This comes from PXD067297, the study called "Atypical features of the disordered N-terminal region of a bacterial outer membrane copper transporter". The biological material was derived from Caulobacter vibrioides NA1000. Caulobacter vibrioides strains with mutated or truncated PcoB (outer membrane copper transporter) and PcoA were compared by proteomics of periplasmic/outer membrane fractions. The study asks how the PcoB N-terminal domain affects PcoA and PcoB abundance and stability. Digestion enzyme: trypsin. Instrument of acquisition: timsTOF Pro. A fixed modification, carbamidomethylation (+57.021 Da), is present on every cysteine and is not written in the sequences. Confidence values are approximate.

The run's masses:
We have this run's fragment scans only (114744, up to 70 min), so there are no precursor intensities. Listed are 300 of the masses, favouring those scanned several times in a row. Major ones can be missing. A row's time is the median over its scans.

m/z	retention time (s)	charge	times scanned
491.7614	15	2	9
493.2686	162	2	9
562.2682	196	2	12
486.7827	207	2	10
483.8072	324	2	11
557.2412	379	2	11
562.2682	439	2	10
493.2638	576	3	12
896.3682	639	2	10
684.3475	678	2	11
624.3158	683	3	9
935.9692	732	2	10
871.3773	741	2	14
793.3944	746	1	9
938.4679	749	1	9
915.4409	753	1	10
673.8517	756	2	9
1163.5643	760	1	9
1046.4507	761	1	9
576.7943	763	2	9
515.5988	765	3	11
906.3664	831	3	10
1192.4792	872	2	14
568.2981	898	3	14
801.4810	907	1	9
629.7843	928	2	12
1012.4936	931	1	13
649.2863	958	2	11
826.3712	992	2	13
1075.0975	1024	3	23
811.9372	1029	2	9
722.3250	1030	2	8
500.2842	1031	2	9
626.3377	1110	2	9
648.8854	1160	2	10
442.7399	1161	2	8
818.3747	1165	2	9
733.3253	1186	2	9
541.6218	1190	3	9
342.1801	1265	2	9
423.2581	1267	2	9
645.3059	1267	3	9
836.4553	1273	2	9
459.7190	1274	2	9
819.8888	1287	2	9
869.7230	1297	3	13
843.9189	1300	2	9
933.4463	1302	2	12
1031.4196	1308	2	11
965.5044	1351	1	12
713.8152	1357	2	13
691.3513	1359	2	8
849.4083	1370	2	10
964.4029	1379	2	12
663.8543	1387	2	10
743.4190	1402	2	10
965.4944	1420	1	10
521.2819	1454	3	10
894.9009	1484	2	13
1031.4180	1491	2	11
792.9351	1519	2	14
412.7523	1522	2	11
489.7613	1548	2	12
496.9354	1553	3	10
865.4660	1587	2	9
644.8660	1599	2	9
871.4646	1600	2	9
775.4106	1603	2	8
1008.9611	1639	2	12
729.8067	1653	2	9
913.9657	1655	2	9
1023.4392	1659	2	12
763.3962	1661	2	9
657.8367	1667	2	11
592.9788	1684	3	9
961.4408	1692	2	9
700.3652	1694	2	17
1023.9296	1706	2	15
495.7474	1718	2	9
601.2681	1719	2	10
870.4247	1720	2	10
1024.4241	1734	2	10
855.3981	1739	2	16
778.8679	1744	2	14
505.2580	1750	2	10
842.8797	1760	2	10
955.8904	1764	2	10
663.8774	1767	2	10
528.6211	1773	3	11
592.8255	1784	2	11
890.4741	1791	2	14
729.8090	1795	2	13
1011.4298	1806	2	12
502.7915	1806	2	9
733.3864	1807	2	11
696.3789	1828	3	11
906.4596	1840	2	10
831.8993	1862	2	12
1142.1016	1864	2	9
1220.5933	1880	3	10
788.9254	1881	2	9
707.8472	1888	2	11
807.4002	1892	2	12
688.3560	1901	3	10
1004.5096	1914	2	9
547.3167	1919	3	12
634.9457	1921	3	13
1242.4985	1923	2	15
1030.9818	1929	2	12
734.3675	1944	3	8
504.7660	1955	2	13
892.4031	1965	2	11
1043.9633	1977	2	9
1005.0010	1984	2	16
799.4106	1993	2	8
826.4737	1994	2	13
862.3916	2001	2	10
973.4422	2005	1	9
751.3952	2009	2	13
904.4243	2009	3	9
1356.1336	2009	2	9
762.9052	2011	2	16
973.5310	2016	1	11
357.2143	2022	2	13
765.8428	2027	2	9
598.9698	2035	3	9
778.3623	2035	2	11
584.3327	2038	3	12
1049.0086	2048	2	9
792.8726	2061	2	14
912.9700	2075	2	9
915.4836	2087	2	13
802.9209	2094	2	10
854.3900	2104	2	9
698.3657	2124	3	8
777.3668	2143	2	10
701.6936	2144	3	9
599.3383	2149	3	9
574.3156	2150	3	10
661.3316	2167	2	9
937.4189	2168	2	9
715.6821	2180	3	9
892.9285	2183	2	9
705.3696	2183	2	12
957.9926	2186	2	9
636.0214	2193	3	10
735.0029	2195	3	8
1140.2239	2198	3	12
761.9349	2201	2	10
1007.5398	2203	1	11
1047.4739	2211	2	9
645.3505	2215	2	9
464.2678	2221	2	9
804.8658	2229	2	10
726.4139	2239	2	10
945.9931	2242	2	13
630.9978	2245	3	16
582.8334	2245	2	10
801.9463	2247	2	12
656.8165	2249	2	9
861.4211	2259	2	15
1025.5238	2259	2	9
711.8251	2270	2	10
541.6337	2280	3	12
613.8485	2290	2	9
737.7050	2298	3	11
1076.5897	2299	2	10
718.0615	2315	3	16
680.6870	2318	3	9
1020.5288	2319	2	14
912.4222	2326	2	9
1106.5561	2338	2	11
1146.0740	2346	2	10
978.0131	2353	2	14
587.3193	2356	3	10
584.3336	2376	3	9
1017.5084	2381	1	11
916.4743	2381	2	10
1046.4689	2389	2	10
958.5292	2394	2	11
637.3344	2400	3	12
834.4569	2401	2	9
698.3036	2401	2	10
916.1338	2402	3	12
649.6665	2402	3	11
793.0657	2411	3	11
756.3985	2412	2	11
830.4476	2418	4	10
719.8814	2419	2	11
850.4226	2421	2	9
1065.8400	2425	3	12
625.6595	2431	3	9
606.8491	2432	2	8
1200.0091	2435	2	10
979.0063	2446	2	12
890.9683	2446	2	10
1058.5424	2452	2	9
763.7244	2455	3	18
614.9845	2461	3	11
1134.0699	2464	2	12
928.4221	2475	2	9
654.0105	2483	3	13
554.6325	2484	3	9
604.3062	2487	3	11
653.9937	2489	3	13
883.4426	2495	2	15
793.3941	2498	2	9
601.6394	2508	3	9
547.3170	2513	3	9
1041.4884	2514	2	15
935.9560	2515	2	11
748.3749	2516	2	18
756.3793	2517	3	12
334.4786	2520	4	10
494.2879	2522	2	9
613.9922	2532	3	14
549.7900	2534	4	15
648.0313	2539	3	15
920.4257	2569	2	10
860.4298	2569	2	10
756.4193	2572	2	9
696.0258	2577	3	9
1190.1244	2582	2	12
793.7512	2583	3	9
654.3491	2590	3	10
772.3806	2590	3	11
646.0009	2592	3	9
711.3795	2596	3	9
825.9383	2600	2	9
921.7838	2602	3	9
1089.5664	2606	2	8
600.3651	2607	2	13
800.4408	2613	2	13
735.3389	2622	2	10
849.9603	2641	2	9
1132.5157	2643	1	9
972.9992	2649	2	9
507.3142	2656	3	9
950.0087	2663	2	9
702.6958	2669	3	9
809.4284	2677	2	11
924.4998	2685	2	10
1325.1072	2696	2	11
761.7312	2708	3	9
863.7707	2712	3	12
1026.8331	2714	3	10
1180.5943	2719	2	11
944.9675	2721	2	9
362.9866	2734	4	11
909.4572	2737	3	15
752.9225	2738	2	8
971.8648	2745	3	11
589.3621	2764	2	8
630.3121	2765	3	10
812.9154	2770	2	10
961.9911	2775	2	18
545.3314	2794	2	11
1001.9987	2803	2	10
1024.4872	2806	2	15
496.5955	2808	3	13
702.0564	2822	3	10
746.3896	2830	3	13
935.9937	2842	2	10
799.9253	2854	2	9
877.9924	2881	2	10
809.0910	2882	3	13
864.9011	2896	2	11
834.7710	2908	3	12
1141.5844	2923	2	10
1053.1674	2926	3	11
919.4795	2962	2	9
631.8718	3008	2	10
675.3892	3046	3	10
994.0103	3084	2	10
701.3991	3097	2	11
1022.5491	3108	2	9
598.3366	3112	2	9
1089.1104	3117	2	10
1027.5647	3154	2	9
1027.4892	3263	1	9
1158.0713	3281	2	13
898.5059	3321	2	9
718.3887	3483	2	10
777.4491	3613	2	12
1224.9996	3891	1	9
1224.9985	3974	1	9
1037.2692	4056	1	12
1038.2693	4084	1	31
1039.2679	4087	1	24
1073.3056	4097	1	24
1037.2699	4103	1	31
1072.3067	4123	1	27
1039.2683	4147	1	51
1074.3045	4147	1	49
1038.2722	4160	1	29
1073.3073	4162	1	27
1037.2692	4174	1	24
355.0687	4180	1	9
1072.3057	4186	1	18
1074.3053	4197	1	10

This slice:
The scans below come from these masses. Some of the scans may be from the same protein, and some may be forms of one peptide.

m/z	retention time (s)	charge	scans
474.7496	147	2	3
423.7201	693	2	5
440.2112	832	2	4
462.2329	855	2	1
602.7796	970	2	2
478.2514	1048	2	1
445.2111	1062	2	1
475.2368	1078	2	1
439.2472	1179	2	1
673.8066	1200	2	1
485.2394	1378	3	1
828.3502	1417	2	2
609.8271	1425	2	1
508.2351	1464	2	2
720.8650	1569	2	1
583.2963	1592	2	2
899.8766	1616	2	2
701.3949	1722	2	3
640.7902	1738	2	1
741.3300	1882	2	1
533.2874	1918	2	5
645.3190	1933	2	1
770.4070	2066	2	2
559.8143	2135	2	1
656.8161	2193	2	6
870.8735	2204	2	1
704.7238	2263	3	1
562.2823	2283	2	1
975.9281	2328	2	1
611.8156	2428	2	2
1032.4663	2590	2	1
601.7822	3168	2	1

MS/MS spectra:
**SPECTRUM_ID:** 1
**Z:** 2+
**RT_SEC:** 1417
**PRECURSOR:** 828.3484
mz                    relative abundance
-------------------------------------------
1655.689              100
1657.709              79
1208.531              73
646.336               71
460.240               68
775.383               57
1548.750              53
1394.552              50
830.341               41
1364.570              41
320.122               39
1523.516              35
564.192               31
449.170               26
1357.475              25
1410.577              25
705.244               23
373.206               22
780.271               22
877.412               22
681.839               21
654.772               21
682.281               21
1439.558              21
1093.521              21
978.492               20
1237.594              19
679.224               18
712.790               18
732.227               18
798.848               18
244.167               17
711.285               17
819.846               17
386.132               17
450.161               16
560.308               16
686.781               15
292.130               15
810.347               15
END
Peaks accounted for: {"y2": 244.167, "y3": 373.206, "y4": 460.240, "y6": 646.336, "y7": 775.383, "b3": 320.122, "b4": 449.170, "b5": 564.192, "b6": 679.224, "b7": 780.271, "a3": 292.130, "precursor-17^2": 819.846, "precursor": 1655.689}
Rank 1: DGFEDDTTESVSEPK
Estimated probability: 99%

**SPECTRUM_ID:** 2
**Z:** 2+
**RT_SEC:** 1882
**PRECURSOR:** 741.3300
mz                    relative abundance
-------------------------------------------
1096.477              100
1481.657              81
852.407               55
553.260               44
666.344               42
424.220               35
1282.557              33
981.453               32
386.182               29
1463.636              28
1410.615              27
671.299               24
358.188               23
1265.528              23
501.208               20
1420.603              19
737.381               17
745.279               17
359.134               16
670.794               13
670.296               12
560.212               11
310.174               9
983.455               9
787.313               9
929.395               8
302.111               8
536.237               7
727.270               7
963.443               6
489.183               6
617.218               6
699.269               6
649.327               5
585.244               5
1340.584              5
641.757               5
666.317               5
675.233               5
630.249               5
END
Peaks accounted for: {"y2": 310.174, "y3": 424.220, "y4": 553.260, "y5": 666.344, "y6": 737.381, "y7": 852.407, "y8": 981.453, "y9": 1096.477, "y10": 1282.557, "y11^2": 670.296, "y12": 1410.615, "b4": 386.182, "b5": 501.208, "b6": 630.249, "b7": 745.279, "b9": 929.395, "y4-17": 536.237, "y8-18": 963.443, "y10-17": 1265.528, "b7-18": 727.270, "a4": 358.188, "precursor": 1481.657, "int. WD": 302.111, "int. GWD": 359.134, "y11^2+i": 670.794}
Rank 1: AAGWDEDAIENYK
Estimated probability: 99%

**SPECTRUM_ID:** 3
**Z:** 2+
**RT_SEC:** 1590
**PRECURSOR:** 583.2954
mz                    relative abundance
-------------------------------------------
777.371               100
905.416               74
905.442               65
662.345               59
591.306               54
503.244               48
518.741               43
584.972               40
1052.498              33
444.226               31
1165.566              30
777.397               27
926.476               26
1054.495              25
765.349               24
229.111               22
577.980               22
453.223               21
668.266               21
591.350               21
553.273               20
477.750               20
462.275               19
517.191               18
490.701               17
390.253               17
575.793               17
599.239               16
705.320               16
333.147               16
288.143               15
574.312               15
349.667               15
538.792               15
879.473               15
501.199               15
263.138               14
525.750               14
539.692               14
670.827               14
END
Peaks accounted for: {"y5": 591.306, "y6": 662.345, "y7": 777.371, "y8": 905.442, "y8^2": 453.223, "y9": 1052.498}
Rank 1: IFQDASDTLR
Estimated probability: 99%

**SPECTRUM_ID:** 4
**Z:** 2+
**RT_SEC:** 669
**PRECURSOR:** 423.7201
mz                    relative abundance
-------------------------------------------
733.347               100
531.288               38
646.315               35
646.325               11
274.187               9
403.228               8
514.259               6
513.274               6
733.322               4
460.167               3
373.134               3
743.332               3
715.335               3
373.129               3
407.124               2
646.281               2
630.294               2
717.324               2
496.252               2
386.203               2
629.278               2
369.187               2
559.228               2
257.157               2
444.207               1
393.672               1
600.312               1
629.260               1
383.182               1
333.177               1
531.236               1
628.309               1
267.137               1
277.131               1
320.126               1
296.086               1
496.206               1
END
Peaks accounted for: {"y2": 274.187, "y3": 403.228, "y4": 531.288, "y5": 646.315, "y6": 733.347, "b4": 444.207, "y2-17": 257.157, "y3-17": 386.203, "y4-18": 513.274, "y4-17": 514.259, "y5-18": 628.309, "y6-18": 715.335, "int. DQE": 373.134, "int. SDQE": 460.167}
Rank 1: LSDQEVR
Estimated probability: 99%

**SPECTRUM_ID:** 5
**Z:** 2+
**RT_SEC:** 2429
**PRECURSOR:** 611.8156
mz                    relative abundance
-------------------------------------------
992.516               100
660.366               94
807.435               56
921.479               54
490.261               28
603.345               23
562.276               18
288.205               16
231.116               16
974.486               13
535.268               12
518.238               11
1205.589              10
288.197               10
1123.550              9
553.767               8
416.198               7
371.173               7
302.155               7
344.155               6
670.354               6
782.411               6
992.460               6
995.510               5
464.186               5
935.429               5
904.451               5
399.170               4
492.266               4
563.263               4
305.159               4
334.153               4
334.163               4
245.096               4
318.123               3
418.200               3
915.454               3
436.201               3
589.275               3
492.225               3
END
Peaks accounted for: {"y2": 288.205, "y4": 490.261, "y5": 603.345, "y6": 660.366, "y7": 807.435, "y8": 921.479, "y9": 992.516, "y10": 1123.550, "y10^2": 562.276, "b2": 231.116, "b3": 302.155, "b4": 416.198, "b5": 563.263, "b9": 935.429, "y8-17": 904.451, "y10-17^2": 553.767, "b4-17": 399.170, "a5": 535.268}
Rank 1: VMANFGLSDLR
Estimated probability: 99%

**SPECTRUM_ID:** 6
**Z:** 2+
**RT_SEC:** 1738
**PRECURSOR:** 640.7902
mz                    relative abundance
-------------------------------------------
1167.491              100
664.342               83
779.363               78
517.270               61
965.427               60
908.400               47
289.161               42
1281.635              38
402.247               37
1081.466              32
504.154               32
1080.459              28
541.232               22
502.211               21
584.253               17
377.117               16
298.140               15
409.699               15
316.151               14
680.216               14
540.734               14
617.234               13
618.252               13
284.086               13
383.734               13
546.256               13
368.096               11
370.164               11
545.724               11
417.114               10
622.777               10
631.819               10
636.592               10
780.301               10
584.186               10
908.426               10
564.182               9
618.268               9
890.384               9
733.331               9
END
Peaks accounted for: {"y3": 289.161, "y4": 402.247, "y5": 517.270, "y6": 664.342, "y7": 779.363, "y8": 908.400, "y9": 965.427, "y10": 1080.459, "y10^2": 540.734, "y11": 1167.491, "y11^2": 584.253, "b3": 316.151, "b5": 502.211, "b6": 617.234, "y8-18": 890.384, "b3-18": 298.140, "y10+i": 1081.466}
Rank 1: LSDGEDFDIGGR
Estimated probability: 99%

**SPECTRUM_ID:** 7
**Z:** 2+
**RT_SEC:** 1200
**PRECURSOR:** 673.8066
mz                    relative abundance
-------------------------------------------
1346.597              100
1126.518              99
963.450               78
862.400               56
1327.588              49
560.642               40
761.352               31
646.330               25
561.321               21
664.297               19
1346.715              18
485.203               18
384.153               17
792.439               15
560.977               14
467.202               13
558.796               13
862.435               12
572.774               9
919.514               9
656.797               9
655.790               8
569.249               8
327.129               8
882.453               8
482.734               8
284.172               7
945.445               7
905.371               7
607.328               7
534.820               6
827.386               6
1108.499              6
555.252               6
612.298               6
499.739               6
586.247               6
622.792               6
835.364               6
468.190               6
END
Peaks accounted for: no ion series assigned
Rank 1: unassigned

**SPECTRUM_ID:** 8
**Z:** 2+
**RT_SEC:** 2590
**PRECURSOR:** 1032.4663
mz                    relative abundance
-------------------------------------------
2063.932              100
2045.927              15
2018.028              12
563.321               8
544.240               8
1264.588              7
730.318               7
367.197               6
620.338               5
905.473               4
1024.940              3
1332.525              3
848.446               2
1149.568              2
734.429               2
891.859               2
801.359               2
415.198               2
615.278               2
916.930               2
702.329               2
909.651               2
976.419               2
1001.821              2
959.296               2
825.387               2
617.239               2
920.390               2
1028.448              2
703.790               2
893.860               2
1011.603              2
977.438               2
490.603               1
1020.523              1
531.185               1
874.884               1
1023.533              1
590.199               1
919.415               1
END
Peaks accounted for: {"y3": 367.197, "y5": 563.321, "y6": 620.338, "y8": 848.446, "y9": 905.473, "y15^2": 825.387, "b3": 415.198, "b4": 544.240, "b5": 730.318, "b6": 801.359, "a5": 702.329, "precursor": 2063.932, "int. WDEW": 617.239}
Rank 1: IWDEWADENGDLGPVYGK
Estimated probability: 99%

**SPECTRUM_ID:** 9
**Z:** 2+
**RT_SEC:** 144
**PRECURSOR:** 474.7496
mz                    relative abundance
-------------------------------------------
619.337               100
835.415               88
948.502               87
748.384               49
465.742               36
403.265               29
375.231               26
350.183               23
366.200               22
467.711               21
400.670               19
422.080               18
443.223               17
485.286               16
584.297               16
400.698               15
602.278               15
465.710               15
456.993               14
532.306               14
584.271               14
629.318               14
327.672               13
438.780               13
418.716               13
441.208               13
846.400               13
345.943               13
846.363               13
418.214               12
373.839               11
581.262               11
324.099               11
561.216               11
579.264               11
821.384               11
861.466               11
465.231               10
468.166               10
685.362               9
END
Peaks accounted for: {"y4": 403.265, "y5": 532.306, "y6": 619.337, "y7": 748.384, "y8": 835.415, "y8^2": 418.214, "precursor-18^2": 465.742, "precursor": 948.502}
Rank 1: LSESEAGKK
Estimated probability: 90%

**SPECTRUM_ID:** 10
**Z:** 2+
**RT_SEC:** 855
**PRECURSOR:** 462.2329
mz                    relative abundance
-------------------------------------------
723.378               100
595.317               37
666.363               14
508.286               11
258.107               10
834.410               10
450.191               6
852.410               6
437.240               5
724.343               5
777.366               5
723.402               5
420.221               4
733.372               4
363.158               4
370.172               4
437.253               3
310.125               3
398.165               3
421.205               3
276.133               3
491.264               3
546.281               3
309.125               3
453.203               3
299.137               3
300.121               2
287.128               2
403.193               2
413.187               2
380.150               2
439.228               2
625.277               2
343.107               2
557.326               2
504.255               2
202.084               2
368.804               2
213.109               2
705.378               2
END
Peaks accounted for: {"y3": 437.253, "y4": 508.286, "y5": 595.317, "y6": 666.363, "y7": 723.378, "y8": 852.410, "b3": 258.107, "y3-17": 420.221, "y4-17": 491.264, "y7-18": 705.378, "y8-18": 834.410, "b5-18": 398.165, "int. SAYV": 421.205}
Rank 1: AEGASAYVR
Estimated probability: 99%

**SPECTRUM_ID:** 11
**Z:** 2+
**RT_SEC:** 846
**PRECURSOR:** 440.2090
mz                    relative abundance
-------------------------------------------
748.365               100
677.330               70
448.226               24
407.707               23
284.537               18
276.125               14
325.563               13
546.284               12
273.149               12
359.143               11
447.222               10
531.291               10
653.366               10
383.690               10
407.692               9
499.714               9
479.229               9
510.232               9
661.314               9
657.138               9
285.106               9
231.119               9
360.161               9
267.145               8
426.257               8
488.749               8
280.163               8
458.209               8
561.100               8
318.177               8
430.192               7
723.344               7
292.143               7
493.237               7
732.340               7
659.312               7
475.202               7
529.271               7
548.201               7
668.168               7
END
Peaks accounted for: {"y3": 318.177, "y4": 447.222, "y5": 546.284, "y6": 677.330, "y7": 748.365, "y4-17": 430.192, "y6-18": 659.312, "int. MVE": 360.161}
Rank 1: MAMVENGK
Estimated probability: 99%

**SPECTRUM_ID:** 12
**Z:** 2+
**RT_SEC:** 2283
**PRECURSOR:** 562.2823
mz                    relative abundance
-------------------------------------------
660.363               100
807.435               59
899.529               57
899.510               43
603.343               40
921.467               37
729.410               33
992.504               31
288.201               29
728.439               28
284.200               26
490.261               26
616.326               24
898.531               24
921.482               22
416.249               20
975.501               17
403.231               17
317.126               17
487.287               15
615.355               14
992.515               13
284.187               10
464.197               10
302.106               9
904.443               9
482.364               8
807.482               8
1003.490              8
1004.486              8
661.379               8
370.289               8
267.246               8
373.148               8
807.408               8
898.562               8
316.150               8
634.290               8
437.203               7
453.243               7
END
Compared with scan 5, the neutral mass is about 99.07 Da lighter. Shared peaks include that scan's y2, y4, y5, y6, y7, y8 and y9. Shifted by that mass: scan 5's b4 to 317.126 (b3 here), b5 to 464.197 (b4 here).
Peaks accounted for: {"y2": 288.201, "y3": 403.231, "y4": 490.261, "y5": 603.343, "y6": 660.363, "y7": 807.435, "y8": 921.482, "y9": 992.515, "b3": 317.126, "b4": 464.197, "b6": 634.290, "y8-17": 904.443, "y9-17": 975.501, "int. LSD": 316.150}
Rank 1: MANFGLSDLR
Estimated probability: 99%

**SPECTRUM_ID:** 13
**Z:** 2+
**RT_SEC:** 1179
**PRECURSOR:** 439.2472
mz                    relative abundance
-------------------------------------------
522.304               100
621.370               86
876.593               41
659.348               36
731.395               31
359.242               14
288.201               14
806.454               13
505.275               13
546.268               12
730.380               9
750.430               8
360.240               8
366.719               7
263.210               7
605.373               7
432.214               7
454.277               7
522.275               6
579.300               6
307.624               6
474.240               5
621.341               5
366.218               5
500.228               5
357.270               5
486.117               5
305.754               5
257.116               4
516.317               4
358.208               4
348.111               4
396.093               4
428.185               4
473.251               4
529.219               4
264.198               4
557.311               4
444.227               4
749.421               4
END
Peaks accounted for: {"y2": 288.201, "y3": 359.242, "y4": 522.304, "y5": 621.370, "y6": 749.421, "y7": 806.454, "y4-17": 505.275}
Rank 1: AGQVYAIR
Estimated probability: 99%

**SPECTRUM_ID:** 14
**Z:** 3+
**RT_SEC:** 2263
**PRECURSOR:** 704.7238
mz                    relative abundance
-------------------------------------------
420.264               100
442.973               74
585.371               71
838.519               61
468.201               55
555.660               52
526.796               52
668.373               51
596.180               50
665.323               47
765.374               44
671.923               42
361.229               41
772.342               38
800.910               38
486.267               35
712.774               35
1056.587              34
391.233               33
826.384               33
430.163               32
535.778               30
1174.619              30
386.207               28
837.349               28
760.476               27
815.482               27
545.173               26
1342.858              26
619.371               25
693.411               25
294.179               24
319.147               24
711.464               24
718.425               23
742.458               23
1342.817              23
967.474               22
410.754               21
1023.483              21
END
Peaks accounted for: {"y6": 585.371, "y9": 838.519}
Rank 1: FDGQPPEPPPVIPGVVGGKPK
Estimated probability: 60%

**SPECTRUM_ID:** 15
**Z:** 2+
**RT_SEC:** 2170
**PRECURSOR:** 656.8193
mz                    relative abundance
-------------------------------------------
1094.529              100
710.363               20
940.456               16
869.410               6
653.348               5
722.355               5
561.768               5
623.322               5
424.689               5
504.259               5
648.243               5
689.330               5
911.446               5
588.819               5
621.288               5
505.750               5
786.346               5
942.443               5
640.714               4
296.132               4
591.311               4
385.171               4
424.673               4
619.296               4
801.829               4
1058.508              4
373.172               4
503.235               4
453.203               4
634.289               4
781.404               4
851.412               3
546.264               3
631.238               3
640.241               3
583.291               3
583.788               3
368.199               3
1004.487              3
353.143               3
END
Peaks accounted for: {"y5": 653.348, "y6": 710.363, "y7": 781.404, "y10": 1094.529, "y11^2": 583.291, "int. APSE": 385.171, "y11^2+i": 583.788}
Rank 1: FAPSEAGFTMVR
Estimated probability: 90%

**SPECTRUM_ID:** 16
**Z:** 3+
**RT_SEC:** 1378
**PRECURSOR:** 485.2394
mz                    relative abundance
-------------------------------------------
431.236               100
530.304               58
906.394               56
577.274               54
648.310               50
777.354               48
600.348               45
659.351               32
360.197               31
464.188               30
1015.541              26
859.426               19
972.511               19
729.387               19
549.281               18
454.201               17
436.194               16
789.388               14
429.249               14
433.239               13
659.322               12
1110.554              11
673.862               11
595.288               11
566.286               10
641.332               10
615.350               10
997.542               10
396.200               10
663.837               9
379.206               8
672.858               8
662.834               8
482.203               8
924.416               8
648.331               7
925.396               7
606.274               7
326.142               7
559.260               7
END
Peaks accounted for: {"y3": 360.197, "y4": 431.236, "y5": 530.304, "y6": 659.351, "y8": 859.426, "y9": 972.511, "y13^2": 662.834, "b5": 482.203, "b6": 595.288, "b9": 924.416, "y6-18": 641.332, "b5-18": 464.188, "b6-18": 577.274, "b7-18": 648.310, "b8-18": 777.354, "b9-18": 906.394, "a5": 454.201, "int. AGHL": 379.206}
Rank 1: ESAGHLAEEVAQGR
Estimated probability: 99%

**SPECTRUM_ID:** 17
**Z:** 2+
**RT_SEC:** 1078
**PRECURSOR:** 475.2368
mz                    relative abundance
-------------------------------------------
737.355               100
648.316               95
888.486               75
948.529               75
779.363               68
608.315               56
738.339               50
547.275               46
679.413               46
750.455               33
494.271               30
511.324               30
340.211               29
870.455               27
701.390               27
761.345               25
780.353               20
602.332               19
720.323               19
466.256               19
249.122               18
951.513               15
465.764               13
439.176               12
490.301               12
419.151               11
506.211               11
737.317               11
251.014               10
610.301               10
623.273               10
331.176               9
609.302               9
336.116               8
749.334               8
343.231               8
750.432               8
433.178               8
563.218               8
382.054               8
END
Peaks accounted for: {"y5": 547.275, "y6": 648.316, "y7": 779.363, "y7-18": 761.345, "int. MTEA": 433.178}
Rank 1: GIMTEAEAK
Estimated probability: 90%

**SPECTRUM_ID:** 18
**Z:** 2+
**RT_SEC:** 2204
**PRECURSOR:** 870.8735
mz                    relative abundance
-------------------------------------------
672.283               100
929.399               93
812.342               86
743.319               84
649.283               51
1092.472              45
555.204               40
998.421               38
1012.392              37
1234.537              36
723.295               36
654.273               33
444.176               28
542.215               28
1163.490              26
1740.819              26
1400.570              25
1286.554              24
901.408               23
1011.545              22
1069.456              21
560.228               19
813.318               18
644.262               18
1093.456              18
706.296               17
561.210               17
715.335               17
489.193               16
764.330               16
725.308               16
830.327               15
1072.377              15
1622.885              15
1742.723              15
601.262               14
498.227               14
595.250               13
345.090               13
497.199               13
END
Peaks accounted for: {"y7": 649.283, "y8": 812.342, "y9": 998.421, "y10": 1069.456, "b7": 672.283, "b8": 743.319, "b9": 929.399, "b10": 1092.472, "b11": 1163.490, "b12": 1234.537, "y5-18": 489.193, "y6-18": 560.228, "y6-17": 561.210, "b6-18": 555.204, "b7-18": 654.273, "b8-18": 725.308, "a9": 901.408}
Rank 1: EVDGDGVAWYAANSSEA
Estimated probability: 90%

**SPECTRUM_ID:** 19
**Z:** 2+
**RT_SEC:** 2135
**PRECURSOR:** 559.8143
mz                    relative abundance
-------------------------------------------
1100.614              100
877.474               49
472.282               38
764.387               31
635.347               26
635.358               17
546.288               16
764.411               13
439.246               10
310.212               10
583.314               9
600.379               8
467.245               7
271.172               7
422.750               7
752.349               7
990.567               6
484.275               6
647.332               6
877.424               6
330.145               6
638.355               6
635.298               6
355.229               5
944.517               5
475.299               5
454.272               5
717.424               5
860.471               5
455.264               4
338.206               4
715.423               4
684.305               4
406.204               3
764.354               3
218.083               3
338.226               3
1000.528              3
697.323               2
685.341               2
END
Peaks accounted for: {"y4": 472.282, "y5": 635.347, "y6": 764.387, "y7": 877.474, "y7^2": 439.246, "y8": 990.567, "b3": 355.229, "b4": 484.275, "b5": 647.332, "b8": 944.517, "y2-17": 271.172, "y4-18": 454.272, "y4-17": 455.264, "b3-17": 338.206, "b4-17": 467.245}
Rank 1: QLLEYPSIR
Estimated probability: 99%

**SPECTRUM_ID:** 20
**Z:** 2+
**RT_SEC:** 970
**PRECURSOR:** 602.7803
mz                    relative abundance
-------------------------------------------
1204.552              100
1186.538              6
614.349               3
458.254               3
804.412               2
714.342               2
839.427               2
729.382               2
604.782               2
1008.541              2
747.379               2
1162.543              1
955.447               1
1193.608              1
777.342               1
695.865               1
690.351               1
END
Peaks accounted for: {"y3": 458.254, "y4": 614.349, "y5": 729.382, "y7-17": 955.447, "precursor": 1204.552}
Rank 1: MTQDDRPWR
Estimated probability: 90%

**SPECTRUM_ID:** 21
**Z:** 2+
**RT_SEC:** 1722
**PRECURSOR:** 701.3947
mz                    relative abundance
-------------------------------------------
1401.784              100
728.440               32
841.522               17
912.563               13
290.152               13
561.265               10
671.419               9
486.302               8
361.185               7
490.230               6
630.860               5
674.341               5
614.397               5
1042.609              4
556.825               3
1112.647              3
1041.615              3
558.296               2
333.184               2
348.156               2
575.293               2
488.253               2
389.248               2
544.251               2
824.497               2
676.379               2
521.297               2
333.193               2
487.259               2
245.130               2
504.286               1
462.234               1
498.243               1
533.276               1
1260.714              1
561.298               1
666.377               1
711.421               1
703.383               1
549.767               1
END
Peaks accounted for: {"y3": 389.248, "y4": 486.302, "y5": 614.397, "y6": 671.419, "y7": 728.440, "y8": 841.522, "y9": 912.563, "y10": 1041.615, "y10^2": 521.297, "y11": 1112.647, "y11^2": 556.825, "b3": 290.152, "b4": 361.185, "b5": 490.230, "b6": 561.265, "b7": 674.341, "y7-17": 711.421, "y8-17": 824.497, "a4": 333.193, "a5": 462.234, "precursor": 1401.784, "int. FAE": 348.156}
Rank 1: AAFAEALGGKPITR
Estimated probability: 99%

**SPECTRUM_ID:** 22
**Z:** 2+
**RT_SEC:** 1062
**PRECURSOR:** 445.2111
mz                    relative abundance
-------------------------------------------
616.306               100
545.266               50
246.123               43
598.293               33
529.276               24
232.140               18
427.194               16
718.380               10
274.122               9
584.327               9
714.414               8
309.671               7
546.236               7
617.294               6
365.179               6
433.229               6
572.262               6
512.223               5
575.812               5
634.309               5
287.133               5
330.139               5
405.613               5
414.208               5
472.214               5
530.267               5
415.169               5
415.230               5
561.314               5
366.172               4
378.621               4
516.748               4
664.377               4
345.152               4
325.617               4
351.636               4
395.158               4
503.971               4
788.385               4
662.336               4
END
Peaks accounted for: {"y2": 232.140, "y5": 545.266, "y6": 616.306, "b2": 274.122, "b3": 345.152, "y3-17": 330.139, "y4-17": 427.194, "y6-18": 598.293, "a2": 246.123}
Rank 1: SWATPDGR
Estimated probability: 90%

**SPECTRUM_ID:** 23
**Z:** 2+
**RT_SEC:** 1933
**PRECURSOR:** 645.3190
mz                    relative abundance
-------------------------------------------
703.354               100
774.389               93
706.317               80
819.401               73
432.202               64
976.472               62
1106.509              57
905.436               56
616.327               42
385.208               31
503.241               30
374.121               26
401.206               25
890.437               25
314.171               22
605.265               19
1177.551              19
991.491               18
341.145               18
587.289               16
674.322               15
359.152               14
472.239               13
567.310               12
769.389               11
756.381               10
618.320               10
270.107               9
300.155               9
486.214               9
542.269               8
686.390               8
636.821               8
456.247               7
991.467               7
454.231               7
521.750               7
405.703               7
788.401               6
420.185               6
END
Peaks accounted for: {"y3": 432.202, "y4": 503.241, "y5": 616.327, "y6": 703.354, "y7": 774.389, "y8": 905.436, "y9": 976.472, "b3": 314.171, "b4": 385.208, "b6": 587.289, "b7": 674.322, "y4-17": 486.214, "y7-18": 756.381, "b8-18": 769.389}
Rank 1: AEIAMASIAPCR
Estimated probability: 99%
Another precursor seems to contribute: IADTALTWEDR, 2+, precursor 645.82. Ions: b3 300.155, b4 401.206, b5 472.239, y4 605.265, y5 706.317, y6 819.401, y7 890.437, y8 991.491, y9 1106.509, y10 1177.551

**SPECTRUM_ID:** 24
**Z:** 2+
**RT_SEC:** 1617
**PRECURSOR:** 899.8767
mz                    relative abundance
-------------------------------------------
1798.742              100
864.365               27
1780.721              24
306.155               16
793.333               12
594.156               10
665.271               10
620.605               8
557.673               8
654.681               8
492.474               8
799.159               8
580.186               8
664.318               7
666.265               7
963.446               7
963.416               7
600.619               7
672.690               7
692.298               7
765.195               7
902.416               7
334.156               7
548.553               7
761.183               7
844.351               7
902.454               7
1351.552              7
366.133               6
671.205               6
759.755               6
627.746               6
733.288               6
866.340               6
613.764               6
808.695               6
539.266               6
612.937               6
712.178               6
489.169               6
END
Peaks accounted for: {"y6": 665.271, "y8": 793.333, "y9": 864.365, "y10": 963.446, "b2": 334.156, "b13": 1351.552, "a2": 306.155}
Rank 1: FWNSDGEVAGACGN[Deamidated]GTR
Estimated probability: 85%

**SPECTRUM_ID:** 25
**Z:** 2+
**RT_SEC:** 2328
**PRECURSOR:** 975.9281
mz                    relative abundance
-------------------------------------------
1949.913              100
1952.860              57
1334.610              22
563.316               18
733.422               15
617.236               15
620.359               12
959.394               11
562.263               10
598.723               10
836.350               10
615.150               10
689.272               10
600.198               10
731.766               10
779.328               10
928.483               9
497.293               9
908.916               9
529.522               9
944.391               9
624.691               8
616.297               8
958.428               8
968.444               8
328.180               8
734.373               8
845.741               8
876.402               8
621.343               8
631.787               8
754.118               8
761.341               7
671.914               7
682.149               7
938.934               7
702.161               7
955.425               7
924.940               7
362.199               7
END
Peaks accounted for: {"y5": 563.316, "y7": 733.422, "y13": 1334.610, "b4": 617.236}
Rank 1: WDEWADENGDLGPVYGK
Estimated probability: 60%

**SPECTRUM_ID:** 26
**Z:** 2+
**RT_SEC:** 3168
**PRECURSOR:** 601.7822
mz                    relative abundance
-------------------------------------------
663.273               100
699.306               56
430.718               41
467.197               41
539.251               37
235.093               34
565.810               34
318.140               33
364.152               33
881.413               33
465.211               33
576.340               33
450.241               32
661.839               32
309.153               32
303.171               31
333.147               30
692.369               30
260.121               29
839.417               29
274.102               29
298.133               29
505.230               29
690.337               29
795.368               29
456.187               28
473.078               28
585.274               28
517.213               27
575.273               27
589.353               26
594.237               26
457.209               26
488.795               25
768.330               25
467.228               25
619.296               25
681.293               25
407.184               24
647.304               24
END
Peaks accounted for: {"y8": 839.417, "b3": 364.152, "b6": 699.306, "b6-18": 681.293, "b8-18": 881.413}
Rank 1: DFTFTSLSDAV
Estimated probability: 60%

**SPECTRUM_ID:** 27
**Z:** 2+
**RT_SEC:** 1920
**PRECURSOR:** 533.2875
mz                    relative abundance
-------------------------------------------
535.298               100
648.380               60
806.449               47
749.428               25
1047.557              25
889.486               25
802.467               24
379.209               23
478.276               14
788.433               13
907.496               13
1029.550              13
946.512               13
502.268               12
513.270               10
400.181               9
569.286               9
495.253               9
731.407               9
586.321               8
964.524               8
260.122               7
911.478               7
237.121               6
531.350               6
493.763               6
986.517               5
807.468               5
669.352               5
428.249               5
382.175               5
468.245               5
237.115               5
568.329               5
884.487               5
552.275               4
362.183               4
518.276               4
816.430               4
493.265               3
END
Peaks accounted for: {"y3": 379.209, "y4": 478.276, "y5": 535.298, "y6": 648.380, "y7": 749.428, "y8": 806.449, "y9": 907.496, "y10": 964.524, "b3": 260.122, "y3-17": 362.183, "y5-17": 518.276, "y8-18": 788.433, "y9-18": 889.486, "y10-18": 946.512, "b5-18": 400.181, "b6-18": 513.270, "b8-18": 669.352, "b9-18": 816.430}
Rank 1: TGTGTLGVFGR
Estimated probability: 99%

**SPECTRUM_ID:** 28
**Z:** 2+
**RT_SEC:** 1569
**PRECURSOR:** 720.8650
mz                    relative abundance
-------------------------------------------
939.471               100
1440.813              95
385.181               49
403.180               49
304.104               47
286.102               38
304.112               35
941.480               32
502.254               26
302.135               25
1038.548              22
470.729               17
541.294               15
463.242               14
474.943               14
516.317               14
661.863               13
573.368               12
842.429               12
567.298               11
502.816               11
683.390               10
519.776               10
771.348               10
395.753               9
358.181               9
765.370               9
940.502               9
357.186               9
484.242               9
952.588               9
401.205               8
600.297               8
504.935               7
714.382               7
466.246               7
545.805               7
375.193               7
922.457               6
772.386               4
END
Peaks accounted for: {"y5": 567.298, "y6": 714.382, "y8": 842.429, "y9": 939.471, "y10": 1038.548, "y10^2": 519.776, "b3": 304.112, "b4": 403.180, "b5": 502.254, "y4-17": 463.242, "y9-17": 922.457, "b3-18": 286.102, "b5-18": 484.242}
Rank 1: SDTVVPAGFSPHAR
Estimated probability: 90%

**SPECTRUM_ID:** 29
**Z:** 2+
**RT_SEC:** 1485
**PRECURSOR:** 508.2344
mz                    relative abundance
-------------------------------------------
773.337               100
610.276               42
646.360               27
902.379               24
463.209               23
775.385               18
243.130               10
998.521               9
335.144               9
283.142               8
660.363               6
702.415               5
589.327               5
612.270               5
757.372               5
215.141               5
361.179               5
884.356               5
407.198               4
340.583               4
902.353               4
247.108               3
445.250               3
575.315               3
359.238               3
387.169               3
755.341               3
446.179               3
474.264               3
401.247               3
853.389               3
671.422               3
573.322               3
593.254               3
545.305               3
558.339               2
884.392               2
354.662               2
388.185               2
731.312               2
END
Peaks accounted for: {"y2": 335.144, "y3": 463.209, "y4": 610.276, "y5": 773.337, "y5^2": 387.169, "y6": 902.379, "b2": 243.130, "y3-17": 446.179, "y4-17": 593.254, "y6-18": 884.356, "b3-18": 388.185, "a2": 215.141}
Rank 1: LEYFQCR
Estimated probability: 99%

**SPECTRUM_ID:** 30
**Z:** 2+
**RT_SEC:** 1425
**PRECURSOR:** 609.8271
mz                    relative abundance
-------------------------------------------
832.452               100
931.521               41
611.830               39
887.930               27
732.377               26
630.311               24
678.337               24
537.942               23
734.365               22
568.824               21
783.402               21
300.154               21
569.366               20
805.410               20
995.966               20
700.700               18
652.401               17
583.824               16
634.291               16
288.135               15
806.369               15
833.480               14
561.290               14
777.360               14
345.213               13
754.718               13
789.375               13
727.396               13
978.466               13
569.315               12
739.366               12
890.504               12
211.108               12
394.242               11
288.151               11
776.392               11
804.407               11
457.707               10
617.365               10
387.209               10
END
Peaks accounted for: {"y6": 617.365, "y8": 832.452, "y9": 931.521, "b3": 288.135, "b4": 387.209, "y7-18": 727.396}
Rank 1: GMVVSQNAIATK
Estimated probability: 65%

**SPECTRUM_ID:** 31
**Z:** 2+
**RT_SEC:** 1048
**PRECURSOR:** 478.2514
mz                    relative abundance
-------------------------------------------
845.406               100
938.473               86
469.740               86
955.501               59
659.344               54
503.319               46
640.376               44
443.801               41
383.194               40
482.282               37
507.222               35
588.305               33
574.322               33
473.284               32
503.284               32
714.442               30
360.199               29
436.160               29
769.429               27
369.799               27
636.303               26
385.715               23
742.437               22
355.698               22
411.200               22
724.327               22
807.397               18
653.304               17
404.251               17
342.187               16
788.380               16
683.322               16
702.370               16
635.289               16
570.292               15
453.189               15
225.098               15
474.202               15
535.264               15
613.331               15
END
Peaks accounted for: {"y4": 404.251, "y5": 503.319, "y6": 640.376, "y7": 769.429, "b3": 453.189, "b5": 653.304, "b5-18": 635.289, "precursor-17^2": 469.740, "precursor": 955.501}
Rank 1: WEHVTVGK
Estimated probability: 99%

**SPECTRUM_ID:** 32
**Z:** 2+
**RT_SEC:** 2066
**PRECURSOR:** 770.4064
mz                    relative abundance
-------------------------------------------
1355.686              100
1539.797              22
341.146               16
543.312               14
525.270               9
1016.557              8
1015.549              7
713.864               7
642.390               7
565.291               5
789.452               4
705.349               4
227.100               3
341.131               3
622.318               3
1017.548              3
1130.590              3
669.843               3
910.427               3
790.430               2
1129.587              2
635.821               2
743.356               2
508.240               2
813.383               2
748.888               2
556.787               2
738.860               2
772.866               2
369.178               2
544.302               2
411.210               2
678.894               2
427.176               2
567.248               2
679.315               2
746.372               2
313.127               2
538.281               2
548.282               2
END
Peaks accounted for: {"y5": 543.312, "y6": 642.390, "y7": 789.452, "y9": 1015.549, "y10": 1129.587, "y10^2": 565.291, "y12": 1355.686, "y13^2": 713.864, "b5": 525.270, "b6": 622.318, "y10-17^2": 556.787, "y12-17^2": 669.843, "y13-17^2": 705.349, "b5-17": 508.240, "precursor": 1539.797, "int. PEN": 341.146, "y9+i": 1016.557, "y10+i": 1130.590}
Rank 1: LAPENPEFVPAVEK
Estimated probability: 99%

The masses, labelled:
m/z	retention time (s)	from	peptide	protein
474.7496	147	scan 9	LSESEAGKK	Glutathione hydrolase proenzyme (A0A0H3C5B7)
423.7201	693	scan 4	LSDQEVR	LasT-family rRNA methylase (A0A0H3CB27)
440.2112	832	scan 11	MAMVENGK	TldD/PmbA family protein (A0A0H3CB00)
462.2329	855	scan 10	AEGASAYVR	dapF
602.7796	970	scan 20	MTQDDRPWR	LasT-family rRNA methylase (A0A0H3CB27)
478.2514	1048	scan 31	WEHVTVGK	Ring hydroxylating diooxygenase (A0A0H3C7S2)
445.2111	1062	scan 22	SWATPDGR	thyA
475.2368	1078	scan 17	GIMTEAEAK	TldD/PmbA family protein (A0A0H3CB00)
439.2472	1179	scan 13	AGQVYAIR	Ring hydroxylating diooxygenase (A0A0H3C7S2)
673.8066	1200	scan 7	unassigned	-
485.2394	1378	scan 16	ESAGHLAEEVAQGR	LasT-family rRNA methylase (A0A0H3CB27)
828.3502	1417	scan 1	DGFEDDTTESVSEPK	Zinc metallohydrolase, glyoxalase II family (A0A0H3C3I8)
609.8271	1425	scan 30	GMVVSQNAIATK (uncertain)	Glutathione hydrolase proenzyme (A0A0H3C5B7), if the peptide is right
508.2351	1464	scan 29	LEYFQCR	Zinc metallohydrolase, glyoxalase II family (A0A0H3C3I8)
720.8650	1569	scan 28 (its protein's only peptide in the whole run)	SDTVVPAGFSPHAR	PaaI thioesterase family protein (A0A0H3CE44) (rests on one peptide)
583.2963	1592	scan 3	IFQDASDTLR	Glutathione hydrolase proenzyme (A0A0H3C5B7)
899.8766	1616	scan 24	FWNSDGEVAGACGN[Deamidated]GTR	dapF
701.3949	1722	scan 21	AAFAEALGGKPITR	Zinc metallohydrolase, glyoxalase II family (A0A0H3C3I8)
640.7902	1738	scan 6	LSDGEDFDIGGR	Zinc metallohydrolase, glyoxalase II family (A0A0H3C3I8)
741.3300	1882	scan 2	AAGWDEDAIENYK	Zinc metallohydrolase, glyoxalase II family (A0A0H3C3I8)
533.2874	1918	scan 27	TGTGTLGVFGR	thyA
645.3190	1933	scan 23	AEIAMASIAPCR	TldD/PmbA family protein (A0A0H3CB00)
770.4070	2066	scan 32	LAPENPEFVPAVEK	TldD/PmbA family protein (A0A0H3CB00)
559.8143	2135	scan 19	QLLEYPSIR	Glutathione hydrolase proenzyme (A0A0H3C5B7)
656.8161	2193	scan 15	FAPSEAGFTMVR	Ring hydroxylating diooxygenase (A0A0H3C7S2)
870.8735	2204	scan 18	EVDGDGVAWYAANSSEA	Zinc metallohydrolase, glyoxalase II family (A0A0H3C3I8)
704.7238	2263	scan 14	FDGQPPEPPPVIPGVVGGKPK (uncertain)	Ring hydroxylating diooxygenase (A0A0H3C7S2), if the peptide is right
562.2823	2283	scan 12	MANFGLSDLR	LasT-family rRNA methylase (A0A0H3CB27)
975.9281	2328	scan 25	WDEWADENGDLGPVYGK (uncertain)	thyA, if the peptide is right
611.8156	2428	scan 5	VMANFGLSDLR	LasT-family rRNA methylase (A0A0H3CB27)
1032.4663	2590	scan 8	IWDEWADENGDLGPVYGK	thyA
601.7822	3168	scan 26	DFTFTSLSDAV (uncertain)	TldD/PmbA family protein (A0A0H3CB00), if the peptide is right

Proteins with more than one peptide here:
- Scans 1, 2, 6, 18, 21 and 29: 6 peptides of Zinc metallohydrolase, glyoxalase II family (CCNA_00399, A0A0H3C3I8). These scans cover residues 3-17, 87-100, 130-136, 156-168, 188-199 and 349-365 of its 365 residues.
- Scans 3, 9 and 19: 3 peptides of Glutathione hydrolase proenzyme (CCNA_01035, A0A0H3C5B7). These scans cover residues 84-92, 250-258 and 566-575 of its 630 residues. Scan 30 may belong here too.
- Scans 4, 5, 12, 16 and 20: 5 peptides of LasT-family rRNA methylase (CCNA_02605, A0A0H3CB27). These scans cover residues 30-40, 102-115, 166-174 and 228-234 of its 263 residues.
- Scans 8, 22 and 27: 3 peptides of Thymidylate synthase (thyA, Q9A6H0). These scans cover residues 38-48, 95-112 and 116-123 of its 279 residues. Scan 25 may belong here too.
- Scans 10 and 24: 2 peptides of Diaminopimelate epimerase (dapF, B8GVW2). These scans cover residues 60-85 of its 288 residues.
- Scans 11, 17, 23 and 32: 4 peptides of TldD/PmbA family protein (CCNA_02915, A0A0H3CB00). These scans cover residues 2-10, 91-104, 126-137 and 301-308 of its 441 residues. Scan 26 may belong here too.
- Scans 13, 15 and 31: 3 peptides of Ring hydroxylating diooxygenase (CCNA_00774, A0A0H3C7S2). These scans cover residues 59-66, 213-224 and 254-261 of its 369 residues. Scan 14 may belong here too.